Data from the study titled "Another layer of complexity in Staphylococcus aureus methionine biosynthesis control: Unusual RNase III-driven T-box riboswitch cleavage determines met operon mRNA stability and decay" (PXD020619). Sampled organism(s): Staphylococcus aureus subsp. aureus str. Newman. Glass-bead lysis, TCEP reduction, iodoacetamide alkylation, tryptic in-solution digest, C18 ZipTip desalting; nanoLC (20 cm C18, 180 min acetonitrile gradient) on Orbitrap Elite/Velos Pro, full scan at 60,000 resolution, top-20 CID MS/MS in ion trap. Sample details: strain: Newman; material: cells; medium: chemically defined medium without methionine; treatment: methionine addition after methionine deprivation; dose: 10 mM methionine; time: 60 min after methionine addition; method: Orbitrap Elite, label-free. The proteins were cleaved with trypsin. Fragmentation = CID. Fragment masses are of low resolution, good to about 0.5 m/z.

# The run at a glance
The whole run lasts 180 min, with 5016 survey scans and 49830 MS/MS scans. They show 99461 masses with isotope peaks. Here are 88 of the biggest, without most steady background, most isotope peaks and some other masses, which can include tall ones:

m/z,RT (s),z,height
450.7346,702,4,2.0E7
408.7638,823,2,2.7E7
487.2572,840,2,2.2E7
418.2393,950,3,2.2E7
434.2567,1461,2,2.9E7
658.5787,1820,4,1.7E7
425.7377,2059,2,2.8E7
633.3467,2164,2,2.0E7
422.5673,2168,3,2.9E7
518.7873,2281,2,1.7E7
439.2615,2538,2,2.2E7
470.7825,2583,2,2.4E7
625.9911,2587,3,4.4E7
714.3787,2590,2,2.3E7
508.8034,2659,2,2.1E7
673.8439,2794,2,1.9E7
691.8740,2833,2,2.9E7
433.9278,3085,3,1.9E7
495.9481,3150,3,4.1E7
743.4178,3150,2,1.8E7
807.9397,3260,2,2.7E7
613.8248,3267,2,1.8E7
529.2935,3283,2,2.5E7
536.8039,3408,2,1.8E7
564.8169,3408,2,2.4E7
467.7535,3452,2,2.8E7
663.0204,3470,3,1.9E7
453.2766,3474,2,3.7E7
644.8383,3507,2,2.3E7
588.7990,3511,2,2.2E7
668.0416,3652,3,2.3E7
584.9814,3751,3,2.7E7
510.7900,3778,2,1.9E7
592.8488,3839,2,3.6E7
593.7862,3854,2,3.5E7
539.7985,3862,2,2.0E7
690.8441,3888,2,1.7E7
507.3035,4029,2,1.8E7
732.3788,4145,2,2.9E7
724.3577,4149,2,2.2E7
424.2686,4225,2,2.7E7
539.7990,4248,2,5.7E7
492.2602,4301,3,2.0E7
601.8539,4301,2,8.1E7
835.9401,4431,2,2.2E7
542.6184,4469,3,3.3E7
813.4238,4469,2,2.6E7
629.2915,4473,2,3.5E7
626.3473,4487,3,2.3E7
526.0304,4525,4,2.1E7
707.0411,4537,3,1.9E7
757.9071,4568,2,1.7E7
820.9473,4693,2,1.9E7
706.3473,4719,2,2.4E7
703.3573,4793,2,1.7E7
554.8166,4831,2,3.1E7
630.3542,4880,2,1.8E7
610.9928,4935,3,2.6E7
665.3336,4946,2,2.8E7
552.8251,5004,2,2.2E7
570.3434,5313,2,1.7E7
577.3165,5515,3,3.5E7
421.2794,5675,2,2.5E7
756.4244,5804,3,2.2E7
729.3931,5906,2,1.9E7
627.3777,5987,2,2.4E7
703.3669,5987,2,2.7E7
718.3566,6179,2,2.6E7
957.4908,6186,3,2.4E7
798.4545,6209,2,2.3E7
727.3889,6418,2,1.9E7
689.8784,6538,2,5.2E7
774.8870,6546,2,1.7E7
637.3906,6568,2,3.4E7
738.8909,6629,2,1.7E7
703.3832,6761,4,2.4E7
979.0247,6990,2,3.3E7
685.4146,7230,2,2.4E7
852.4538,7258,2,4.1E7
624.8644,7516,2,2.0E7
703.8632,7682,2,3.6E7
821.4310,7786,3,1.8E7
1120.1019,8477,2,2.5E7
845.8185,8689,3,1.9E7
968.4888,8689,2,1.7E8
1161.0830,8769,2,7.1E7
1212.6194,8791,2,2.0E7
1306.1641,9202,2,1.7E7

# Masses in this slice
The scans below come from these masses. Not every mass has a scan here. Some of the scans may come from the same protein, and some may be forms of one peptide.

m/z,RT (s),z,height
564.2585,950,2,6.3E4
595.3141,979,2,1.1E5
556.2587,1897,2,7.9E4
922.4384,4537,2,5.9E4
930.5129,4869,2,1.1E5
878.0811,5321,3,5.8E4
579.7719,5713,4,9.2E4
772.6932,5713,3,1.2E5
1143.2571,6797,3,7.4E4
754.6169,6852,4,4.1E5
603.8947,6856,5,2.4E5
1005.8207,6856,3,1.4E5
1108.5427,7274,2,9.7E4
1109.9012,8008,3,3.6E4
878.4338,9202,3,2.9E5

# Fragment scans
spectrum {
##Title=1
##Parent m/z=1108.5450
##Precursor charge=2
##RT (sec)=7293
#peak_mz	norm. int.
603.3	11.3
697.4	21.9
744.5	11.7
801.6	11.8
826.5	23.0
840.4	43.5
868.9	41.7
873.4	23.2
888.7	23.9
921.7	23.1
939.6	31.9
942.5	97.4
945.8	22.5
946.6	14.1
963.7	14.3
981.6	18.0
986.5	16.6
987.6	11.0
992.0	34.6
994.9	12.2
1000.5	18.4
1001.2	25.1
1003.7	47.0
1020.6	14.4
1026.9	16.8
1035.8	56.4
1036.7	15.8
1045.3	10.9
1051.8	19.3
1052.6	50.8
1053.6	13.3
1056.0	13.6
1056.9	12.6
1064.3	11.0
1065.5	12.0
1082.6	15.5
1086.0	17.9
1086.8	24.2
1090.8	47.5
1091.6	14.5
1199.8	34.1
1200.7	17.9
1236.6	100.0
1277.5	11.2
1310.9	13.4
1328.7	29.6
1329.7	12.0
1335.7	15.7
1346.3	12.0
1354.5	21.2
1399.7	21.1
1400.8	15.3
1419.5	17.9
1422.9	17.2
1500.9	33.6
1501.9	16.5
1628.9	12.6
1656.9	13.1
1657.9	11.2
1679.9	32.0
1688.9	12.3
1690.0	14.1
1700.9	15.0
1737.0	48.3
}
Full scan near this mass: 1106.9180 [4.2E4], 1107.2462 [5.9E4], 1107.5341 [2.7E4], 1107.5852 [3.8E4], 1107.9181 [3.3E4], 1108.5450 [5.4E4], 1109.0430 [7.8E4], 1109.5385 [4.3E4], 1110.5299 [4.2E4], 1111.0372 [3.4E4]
Fragment assignments: 697.4 = y6 | 826.5 = y7 | 888.7 = y15^2 | 939.6 = y8 | 1000.5 = b9-NH3 | 1003.7 = y17^2 | 1035.8 = b18^2 | 1052.6 = y9 | 1053.6 = y9 iso1 | 1199.8 = y10 | 1200.7 = y10 iso1 | 1277.5 = b11 | 1328.7 = y11 | 1329.7 = y11 iso1 | 1399.7 = y12 | 1400.8 = y12 iso1 | 1500.9 = y13 | 1501.9 = y13 iso1 | 1628.9 = y14 | 1656.9 = b14 | 1657.9 = b14 iso1
Best match: LPDDFQTAEFLLEHGQLDK [99%]

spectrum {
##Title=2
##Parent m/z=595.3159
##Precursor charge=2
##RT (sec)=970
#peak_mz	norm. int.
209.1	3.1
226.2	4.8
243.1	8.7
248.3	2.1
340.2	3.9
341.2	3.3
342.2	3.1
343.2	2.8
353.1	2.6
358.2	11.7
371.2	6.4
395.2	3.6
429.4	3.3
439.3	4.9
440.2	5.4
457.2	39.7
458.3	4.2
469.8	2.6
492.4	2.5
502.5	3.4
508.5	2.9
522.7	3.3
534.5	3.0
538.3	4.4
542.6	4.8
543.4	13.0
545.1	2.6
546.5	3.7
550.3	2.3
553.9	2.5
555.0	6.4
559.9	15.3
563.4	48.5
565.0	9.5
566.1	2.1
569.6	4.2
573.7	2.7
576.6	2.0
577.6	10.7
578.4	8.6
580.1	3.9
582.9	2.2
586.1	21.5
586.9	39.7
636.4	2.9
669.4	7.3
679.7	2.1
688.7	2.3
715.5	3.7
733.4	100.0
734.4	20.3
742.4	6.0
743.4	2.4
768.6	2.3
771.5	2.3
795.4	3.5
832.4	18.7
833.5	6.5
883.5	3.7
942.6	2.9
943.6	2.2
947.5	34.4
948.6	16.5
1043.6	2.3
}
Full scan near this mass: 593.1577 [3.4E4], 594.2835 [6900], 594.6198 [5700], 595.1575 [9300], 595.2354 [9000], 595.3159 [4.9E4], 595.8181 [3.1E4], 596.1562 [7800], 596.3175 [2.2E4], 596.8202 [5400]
Fragment assignments: 226.2 = b2-NH3 | 243.1 = b2 | 340.2 = b3-H2O | 358.2 = b3 | 395.2 = y3 | 439.3 = b4-H2O | 440.2 = b4-NH3 | 457.2 = b4 | 458.3 = b4 iso1 | 538.3 = y10^2 | 586.1 = p-H2O^2 | 636.4 = y6 | 733.4 = y7 | 734.4 = y7 iso1 | 795.4 = b8 | 832.4 = y8 | 833.5 = y8 iso1 | 942.6 = b9 | 943.6 = b9 iso1 | 947.5 = y9 | 948.6 = y9 iso1 | 1043.6 = b10
Best match: NKDVPAGIM[Oxidation]TK [99%]

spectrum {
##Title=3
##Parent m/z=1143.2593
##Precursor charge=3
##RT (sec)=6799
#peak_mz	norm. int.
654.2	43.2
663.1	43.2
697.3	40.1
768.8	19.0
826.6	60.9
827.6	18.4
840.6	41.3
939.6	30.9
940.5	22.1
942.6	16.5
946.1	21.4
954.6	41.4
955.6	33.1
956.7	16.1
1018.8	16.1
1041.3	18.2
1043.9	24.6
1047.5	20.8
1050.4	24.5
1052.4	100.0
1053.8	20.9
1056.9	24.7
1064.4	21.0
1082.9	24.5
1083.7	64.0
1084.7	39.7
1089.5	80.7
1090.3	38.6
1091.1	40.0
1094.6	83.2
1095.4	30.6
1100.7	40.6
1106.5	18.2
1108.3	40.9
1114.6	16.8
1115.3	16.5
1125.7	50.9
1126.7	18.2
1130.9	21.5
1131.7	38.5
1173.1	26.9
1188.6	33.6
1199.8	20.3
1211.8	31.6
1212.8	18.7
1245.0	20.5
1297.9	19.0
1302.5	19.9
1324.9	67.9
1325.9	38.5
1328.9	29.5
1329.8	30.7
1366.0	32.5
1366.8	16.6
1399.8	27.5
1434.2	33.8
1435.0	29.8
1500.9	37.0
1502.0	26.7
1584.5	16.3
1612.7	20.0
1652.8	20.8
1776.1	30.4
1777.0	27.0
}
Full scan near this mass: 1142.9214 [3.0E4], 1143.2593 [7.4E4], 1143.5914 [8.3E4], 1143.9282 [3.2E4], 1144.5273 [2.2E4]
Fragment assignments: 663.1 = b11^2 | 826.6 = y7 or b14^2 | 840.6 = b7 | 939.6 = y8 | 940.5 = y8 iso1 | 946.1 = y16^2 | 954.6 = b8 | 1041.3 = b18-H2O^2 | 1050.4 = b18^2 | 1052.4 = y18^2 | 1083.7 = b9 | 1084.7 = b9 iso1 | 1091.1 = y28^3 | 1094.6 = b28^3 | 1114.6 = b19^2 | 1188.6 = b20^2 | 1199.8 = y10 | 1211.8 = b10 | 1212.8 = b10 iso1 | 1245.0 = b21^2 | 1324.9 = b11 | 1325.9 = b11 iso1 | 1328.9 = y11 | 1329.8 = y11 iso1 | 1366.0 = b23^2 | 1399.8 = y12 | 1434.2 = b24^2 | 1500.9 = y13 | 1502.0 = y13 iso1 | 1776.1 = y15 | 1777.0 = y15 iso1
Best match: RVIEQTINEKLPDDFQTAEFLLEHGQLDK with an M+1 precursor [98%]

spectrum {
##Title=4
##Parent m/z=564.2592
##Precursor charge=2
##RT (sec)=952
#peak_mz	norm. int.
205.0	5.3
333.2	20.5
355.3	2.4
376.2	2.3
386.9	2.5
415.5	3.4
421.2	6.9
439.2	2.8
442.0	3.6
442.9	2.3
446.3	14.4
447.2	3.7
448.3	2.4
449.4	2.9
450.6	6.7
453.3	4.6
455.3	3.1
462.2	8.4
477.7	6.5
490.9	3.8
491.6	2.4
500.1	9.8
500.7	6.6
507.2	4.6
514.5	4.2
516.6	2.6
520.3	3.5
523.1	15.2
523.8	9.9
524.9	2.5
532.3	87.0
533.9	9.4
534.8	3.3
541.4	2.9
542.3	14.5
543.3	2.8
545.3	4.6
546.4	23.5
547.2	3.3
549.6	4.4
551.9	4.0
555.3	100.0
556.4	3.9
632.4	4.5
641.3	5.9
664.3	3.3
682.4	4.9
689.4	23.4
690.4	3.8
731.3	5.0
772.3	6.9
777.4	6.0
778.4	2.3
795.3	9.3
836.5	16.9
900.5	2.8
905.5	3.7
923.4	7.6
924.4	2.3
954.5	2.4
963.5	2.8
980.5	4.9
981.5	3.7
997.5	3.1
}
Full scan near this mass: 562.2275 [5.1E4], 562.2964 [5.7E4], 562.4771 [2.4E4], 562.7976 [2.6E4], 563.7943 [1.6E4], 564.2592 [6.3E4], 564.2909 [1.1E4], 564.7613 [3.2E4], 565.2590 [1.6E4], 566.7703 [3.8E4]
Fragment assignments: 333.2 = y3 | 421.2 = b4-H2O | 439.2 = b4 | 446.3 = y4 | 447.2 = y4 iso1 | 462.2 = y9^2 | 545.3 = y5 | 555.3 = p-H2O^2 | 632.4 = y6 | 664.3 = b7-H2O | 682.4 = b7 | 689.4 = y7 | 690.4 = y7 iso1 | 777.4 = b8-H2O | 778.4 = b8-H2O iso1 | 795.3 = b8 | 836.5 = y8 | 905.5 = y9-H2O | 923.4 = y9 | 924.4 = y9 iso1 | 980.5 = y10
Best match: M[Oxidation]GSM[Oxidation]GSVIGEK [99%]

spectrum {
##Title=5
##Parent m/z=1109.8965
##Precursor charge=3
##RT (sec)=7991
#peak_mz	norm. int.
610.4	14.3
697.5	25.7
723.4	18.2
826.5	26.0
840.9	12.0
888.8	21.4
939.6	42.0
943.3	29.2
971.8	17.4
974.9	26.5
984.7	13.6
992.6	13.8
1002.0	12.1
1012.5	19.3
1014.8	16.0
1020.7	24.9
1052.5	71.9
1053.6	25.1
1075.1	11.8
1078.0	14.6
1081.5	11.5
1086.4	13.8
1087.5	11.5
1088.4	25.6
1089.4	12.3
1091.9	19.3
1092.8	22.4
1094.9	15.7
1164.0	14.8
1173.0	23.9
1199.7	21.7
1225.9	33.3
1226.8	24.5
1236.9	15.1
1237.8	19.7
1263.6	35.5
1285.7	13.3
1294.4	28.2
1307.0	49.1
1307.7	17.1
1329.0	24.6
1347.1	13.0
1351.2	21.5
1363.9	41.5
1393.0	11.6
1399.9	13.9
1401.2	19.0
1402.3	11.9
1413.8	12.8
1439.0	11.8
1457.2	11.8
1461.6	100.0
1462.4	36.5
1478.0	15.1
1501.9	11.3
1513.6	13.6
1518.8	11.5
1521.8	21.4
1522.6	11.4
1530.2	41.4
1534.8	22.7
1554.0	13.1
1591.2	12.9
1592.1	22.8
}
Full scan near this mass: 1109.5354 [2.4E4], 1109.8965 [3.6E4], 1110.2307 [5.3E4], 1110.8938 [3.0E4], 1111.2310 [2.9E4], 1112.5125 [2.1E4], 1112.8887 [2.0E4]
Compared with scan 1, the neutral mass is about 1111.59 Da heavier. Recurring here: that scan's y6, y7, y8, y10, y12 and y15^2.
Fragment assignments: 610.4 = b5-H2O | 697.5 = y6 | 826.5 = y7 | 888.8 = y15^2 | 939.6 = y8 | 984.7 = b8 | 1052.5 = y18^2 | 1173.0 = y20^2 | 1199.7 = y10 | 1225.9 = b10 | 1226.8 = b10 iso1 | 1294.4 = y22^2 | 1399.9 = y12 | 1401.2 = y24^2 | 1530.2 = y26^2
Best match: [Carbamidomethyl]-VIEQTINEKLPDDFQTAEFLLEHGQLDK [60%]

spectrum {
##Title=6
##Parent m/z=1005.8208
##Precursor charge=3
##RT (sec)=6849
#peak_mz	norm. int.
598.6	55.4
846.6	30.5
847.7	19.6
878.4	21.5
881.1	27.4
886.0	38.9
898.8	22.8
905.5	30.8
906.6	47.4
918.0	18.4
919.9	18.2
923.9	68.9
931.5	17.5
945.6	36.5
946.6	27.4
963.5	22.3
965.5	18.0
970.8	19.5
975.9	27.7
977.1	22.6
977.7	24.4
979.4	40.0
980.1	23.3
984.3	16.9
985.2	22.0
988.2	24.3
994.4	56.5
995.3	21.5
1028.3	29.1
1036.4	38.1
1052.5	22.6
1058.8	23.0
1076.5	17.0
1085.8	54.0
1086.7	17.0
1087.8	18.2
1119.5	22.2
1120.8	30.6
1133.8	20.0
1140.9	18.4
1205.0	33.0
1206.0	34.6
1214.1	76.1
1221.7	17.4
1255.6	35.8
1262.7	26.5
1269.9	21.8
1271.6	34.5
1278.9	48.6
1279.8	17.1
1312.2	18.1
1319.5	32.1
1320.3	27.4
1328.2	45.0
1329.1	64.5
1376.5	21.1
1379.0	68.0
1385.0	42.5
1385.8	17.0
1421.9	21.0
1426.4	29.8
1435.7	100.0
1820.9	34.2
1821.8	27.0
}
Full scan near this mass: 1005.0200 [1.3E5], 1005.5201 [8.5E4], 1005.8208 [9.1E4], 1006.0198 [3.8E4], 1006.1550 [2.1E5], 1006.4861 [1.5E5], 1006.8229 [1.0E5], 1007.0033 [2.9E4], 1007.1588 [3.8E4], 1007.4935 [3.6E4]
Fragment assignments: 598.6 = y10^2 | 846.6 = y7 | 847.7 = y7 iso1 | 881.1 = y15^2 | 886.0 = y22^3 | 919.9 = b23^3 | 923.9 = y23^3 | 945.6 = y8 | 946.6 = y8 iso1 | 979.4 = b16^2 | 994.4 = y17^2 | 1028.3 = b8 | 1036.4 = b17^2 | 1052.5 = y18^2 | 1058.8 = y9 | 1076.5 = b18-H2O^2 | 1085.8 = b18^2 | 1133.8 = y19^2 | 1140.9 = b19-H2O^2 | 1214.1 = b20^2 or y20^2 | 1255.6 = b10 | 1269.9 = b21-H2O^2 | 1271.6 = y21^2 | 1278.9 = b21^2 | 1328.2 = y22^2 | 1379.0 = b23^2 | 1385.0 = y23^2 | 1426.4 = b24-H2O^2 | 1820.9 = b15 | 1821.8 = b15 iso1
Best match: SC[Carbamidomethyl]LNDC[Carbamidomethyl]YDKVSSIYDHLVKEESLIK [99%]

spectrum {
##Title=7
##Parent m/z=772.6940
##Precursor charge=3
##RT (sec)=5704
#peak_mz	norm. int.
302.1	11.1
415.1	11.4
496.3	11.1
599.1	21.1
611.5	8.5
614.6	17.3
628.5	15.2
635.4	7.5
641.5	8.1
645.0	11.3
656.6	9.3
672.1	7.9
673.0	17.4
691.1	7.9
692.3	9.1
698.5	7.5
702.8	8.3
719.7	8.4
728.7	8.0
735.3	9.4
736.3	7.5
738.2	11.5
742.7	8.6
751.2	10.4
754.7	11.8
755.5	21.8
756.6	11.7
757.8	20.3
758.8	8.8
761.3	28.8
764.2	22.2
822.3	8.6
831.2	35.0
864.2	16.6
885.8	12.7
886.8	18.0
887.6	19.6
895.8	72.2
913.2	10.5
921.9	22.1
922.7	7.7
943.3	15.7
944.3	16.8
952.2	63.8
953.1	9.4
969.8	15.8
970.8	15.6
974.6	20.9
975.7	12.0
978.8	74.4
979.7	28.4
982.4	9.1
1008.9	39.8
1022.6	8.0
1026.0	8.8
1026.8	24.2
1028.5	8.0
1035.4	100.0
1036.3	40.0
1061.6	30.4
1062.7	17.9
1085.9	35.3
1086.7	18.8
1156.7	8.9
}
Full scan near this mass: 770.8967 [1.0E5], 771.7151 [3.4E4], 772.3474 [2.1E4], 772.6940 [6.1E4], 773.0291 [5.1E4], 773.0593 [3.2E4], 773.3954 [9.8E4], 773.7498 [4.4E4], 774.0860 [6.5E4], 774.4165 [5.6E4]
Relative to scan 6, the neutral mass is about 699.38 Da lighter. The peaks in common include that scan's b8 and b18^2. Shifted by that mass, divided by the ion's charge: scan 6's y17^2 to 645.0 (y11^2 here), y18^2 to 702.8 (y12^2 here), y21^2 to 921.9 (y15^2 here), y22^2 to 978.8 (y16^2 here), y23^2 to 1035.4 (y17^2 here).
Fragment assignments: 496.3 = y4 | 611.5 = y5 | 628.5 = b10^2 | 645.0 = y11^2 | 672.1 = b11^2 | 691.1 = b17^3 | 702.8 = y12^2 | 864.2 = y14^2 | 887.6 = y7 | 921.9 = y15^2 | 974.6 = y8 | 975.7 = y8 iso1 | 978.8 = y16^2 | 1028.5 = b8 | 1035.4 = y17^2 | 1061.6 = y9 | 1062.7 = y9 iso1 | 1085.9 = b18^2 | 1156.7 = b9
Best match: SC[Carbamidomethyl]LNDC[Carbamidomethyl]YDKVSSIYDHLVK [99%]

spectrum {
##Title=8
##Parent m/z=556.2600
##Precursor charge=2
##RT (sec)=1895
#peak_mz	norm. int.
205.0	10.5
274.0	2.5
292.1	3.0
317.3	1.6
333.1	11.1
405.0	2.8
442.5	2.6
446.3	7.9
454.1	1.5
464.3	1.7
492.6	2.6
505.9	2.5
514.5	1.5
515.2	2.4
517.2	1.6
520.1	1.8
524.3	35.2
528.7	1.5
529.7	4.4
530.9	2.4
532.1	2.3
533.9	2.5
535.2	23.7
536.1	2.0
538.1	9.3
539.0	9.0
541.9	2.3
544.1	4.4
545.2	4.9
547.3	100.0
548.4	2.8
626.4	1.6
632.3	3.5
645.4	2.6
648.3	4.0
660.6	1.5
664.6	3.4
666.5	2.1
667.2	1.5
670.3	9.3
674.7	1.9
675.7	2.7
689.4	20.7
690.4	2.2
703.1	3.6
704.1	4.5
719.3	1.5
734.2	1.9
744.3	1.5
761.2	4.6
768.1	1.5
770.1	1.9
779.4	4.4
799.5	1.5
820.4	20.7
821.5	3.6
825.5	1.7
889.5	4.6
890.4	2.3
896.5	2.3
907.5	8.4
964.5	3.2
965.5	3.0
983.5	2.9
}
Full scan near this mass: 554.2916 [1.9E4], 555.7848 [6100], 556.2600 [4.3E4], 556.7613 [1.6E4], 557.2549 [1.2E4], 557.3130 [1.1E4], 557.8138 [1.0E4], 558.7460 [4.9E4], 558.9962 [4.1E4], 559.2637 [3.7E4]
Compared with scan 4, this peptide measures about 16.00 Da lighter. Recurring here: that scan's y3, y4, y6 and y7. Moved by the same mass: scan 4's b8 to 779.4, y8 to 820.4, y9 to 907.5, y10 to 964.5.
Fragment assignments: 205.0 = b2 | 274.0 = b3-H2O | 292.1 = b3 | 333.1 = y3 | 405.0 = b4-H2O | 446.3 = y4 | 547.3 = p-H2O^2 | 632.3 = y6 | 648.3 = b7-H2O | 689.4 = y7 | 690.4 = y7 iso1 | 779.4 = b8 | 820.4 = y8 | 821.5 = y8 iso1 | 889.5 = y9-H2O | 907.5 = y9 | 964.5 = y10
Best match: M[Oxidation]GSMGSVIGEK [99%]

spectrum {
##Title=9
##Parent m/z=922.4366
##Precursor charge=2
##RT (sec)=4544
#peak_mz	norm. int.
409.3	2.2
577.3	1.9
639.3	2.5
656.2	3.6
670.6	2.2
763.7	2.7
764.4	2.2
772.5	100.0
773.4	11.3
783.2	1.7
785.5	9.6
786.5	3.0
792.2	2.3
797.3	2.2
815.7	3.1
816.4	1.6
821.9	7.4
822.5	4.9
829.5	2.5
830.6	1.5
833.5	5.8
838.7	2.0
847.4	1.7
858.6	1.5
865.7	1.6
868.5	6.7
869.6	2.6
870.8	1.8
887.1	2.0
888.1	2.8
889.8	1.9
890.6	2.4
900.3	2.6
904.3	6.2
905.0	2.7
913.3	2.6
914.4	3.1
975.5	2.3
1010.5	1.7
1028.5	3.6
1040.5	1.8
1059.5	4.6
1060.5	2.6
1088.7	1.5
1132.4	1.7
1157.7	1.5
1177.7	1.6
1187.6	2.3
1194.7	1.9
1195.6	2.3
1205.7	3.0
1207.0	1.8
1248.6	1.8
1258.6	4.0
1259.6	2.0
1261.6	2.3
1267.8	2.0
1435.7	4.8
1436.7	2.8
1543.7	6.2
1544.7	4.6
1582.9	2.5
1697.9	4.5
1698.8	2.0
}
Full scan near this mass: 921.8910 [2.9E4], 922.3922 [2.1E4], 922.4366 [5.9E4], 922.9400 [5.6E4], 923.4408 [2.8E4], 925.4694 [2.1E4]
Fragment assignments: 409.3 = y3 | 639.3 = y5 | 785.5 = b7 | 1040.5 = b10-H2O | 1059.5 = y9 | 1060.5 = y9 iso1 | 1187.6 = b11-H2O | 1205.7 = b11 | 1261.6 = y11 | 1435.7 = b13 | 1436.7 = b13 iso1 | 1582.9 = b14 | 1697.9 = b15 | 1698.8 = b15 iso1
Best match: RIEAISDEGSFTEFDK [90%]

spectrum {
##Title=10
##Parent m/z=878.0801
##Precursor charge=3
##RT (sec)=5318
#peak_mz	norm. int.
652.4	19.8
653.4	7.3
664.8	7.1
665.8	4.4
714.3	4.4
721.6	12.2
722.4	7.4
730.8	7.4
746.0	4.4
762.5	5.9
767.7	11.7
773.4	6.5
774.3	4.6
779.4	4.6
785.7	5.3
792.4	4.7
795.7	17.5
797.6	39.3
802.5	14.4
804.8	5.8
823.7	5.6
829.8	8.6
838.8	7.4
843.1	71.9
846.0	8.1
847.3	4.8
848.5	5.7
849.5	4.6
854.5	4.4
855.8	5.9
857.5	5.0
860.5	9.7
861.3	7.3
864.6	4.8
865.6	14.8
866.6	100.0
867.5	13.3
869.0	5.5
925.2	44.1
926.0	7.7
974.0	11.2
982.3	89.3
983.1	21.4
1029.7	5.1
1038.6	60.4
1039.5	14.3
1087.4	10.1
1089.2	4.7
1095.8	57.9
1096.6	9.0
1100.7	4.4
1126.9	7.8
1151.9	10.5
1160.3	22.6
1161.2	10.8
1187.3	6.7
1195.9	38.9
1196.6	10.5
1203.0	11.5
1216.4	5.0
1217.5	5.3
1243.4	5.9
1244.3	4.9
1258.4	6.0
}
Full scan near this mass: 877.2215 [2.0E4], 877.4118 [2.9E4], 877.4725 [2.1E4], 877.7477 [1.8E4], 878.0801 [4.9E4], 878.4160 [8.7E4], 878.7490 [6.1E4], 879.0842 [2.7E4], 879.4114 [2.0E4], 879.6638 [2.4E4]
Fragment assignments: 652.4 = b6-H2O | 653.4 = b6-H2O iso1 | 779.4 = y7 | 795.7 = y13^2 | 797.6 = y20^3 | 865.6 = b8-H2O | 925.2 = y15^2 | 982.3 = y16^2 | 1038.6 = y17^2 | 1095.8 = y18^2 | 1160.3 = y19^2 | 1195.9 = y20^2
Best match: ELAENLNVC[Carbamidomethyl]FNC[Carbamidomethyl]DHHIALTAYK [99%]

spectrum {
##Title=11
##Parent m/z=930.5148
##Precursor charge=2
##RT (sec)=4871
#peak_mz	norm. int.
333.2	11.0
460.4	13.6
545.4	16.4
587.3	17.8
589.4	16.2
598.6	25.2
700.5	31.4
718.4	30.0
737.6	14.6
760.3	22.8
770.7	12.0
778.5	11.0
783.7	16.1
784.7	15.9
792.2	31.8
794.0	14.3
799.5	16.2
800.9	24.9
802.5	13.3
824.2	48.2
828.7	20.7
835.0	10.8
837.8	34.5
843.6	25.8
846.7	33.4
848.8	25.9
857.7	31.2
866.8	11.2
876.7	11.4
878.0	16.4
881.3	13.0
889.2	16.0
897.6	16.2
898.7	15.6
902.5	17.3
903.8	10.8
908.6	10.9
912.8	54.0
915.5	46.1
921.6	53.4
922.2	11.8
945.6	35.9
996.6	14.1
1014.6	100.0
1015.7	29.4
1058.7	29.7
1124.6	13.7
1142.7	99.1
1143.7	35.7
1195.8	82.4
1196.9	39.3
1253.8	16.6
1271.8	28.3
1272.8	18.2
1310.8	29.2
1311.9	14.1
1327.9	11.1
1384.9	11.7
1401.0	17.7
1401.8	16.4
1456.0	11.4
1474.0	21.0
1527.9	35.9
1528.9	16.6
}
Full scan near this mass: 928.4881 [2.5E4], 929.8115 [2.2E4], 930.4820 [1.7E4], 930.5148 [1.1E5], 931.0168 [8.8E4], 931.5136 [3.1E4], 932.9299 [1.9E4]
Against scan 6, the neutral mass is about 1155.43 Da lighter. Recurring here: scan 6's y7, y8, y9, y10^2 and y15^2.
Fragment assignments: 460.4 = y4 | 589.4 = y5 | 598.6 = y10^2 | 700.5 = y6-H2O | 718.4 = y6 | 737.6 = y12^2 | 794.0 = y13^2 | 802.5 = b7 | 837.8 = y14^2 | 846.7 = y7 | 857.7 = b15^2 | 881.3 = y15^2 | 897.6 = b8-H2O | 915.5 = b8 | 921.6 = p-H2O^2 | 945.6 = y8 | 996.6 = b9-H2O | 1014.6 = b9 | 1015.7 = b9 iso1 | 1058.7 = y9 | 1124.6 = b10-H2O | 1142.7 = b10 | 1143.7 = b10 iso1 | 1195.8 = y10 | 1196.9 = y10 iso1 | 1253.8 = b11-H2O | 1271.8 = b11 | 1272.8 = b11 iso1 | 1310.8 = y11 | 1311.9 = y11 iso1 | 1474.0 = y12
Best match: VSSIYDHLVKEESLIK [90%]

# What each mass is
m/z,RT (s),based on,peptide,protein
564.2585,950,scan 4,M[Oxidation]GSM[Oxidation]GSVIGEK,accD
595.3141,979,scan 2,NKDVPAGIM[Oxidation]TK,accD
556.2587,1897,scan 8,M[Oxidation]GSMGSVIGEK,accD
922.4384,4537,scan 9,RIEAISDEGSFTEFDK,accD
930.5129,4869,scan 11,VSSIYDHLVKEESLIK,"6-phosphogluconate dehydrogenase, decarboxylating (A0A0H3KID5)"
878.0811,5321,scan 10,ELAENLNVC[Carbamidomethyl]FNC[Carbamidomethyl]DHHIALTAYK,accD
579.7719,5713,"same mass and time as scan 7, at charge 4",SC[Carbamidomethyl]LNDC[Carbamidomethyl]YDKVSSIYDHLVK,"6-phosphogluconate dehydrogenase, decarboxylating (A0A0H3KID5)"
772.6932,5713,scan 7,SC[Carbamidomethyl]LNDC[Carbamidomethyl]YDKVSSIYDHLVK,"6-phosphogluconate dehydrogenase, decarboxylating (A0A0H3KID5)"
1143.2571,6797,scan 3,RVIEQTINEKLPDDFQTAEFLLEHGQLDK with an M+1 precursor,accD
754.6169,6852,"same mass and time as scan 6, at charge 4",SC[Carbamidomethyl]LNDC[Carbamidomethyl]YDKVSSIYDHLVKEESLIK,"6-phosphogluconate dehydrogenase, decarboxylating (A0A0H3KID5)"
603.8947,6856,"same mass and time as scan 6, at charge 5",SC[Carbamidomethyl]LNDC[Carbamidomethyl]YDKVSSIYDHLVKEESLIK,"6-phosphogluconate dehydrogenase, decarboxylating (A0A0H3KID5)"
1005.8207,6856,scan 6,SC[Carbamidomethyl]LNDC[Carbamidomethyl]YDKVSSIYDHLVKEESLIK,"6-phosphogluconate dehydrogenase, decarboxylating (A0A0H3KID5)"
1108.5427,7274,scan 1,LPDDFQTAEFLLEHGQLDK,accD
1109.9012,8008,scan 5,[Carbamidomethyl]-VIEQTINEKLPDDFQTAEFLLEHGQLDK (uncertain),"accD, if the peptide is right"
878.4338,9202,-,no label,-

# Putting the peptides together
- Scans 1, 2, 3, 4, 8, 9 and 10: 6 peptides of Acetyl-coenzyme A carboxylase carboxyl transferase subunit beta (accD, A6QHN5). These scans cover residues 22-32, 44-81, 134-144 and 234-262 of its 285 residues. Scan 5 may belong here too.
- Scans 6, 7 and 11: 3 peptides of 6-phosphogluconate dehydrogenase, decarboxylating (NWMN_2201, A0A0H3KID5). These scans cover residues 167-191 of its 360 residues.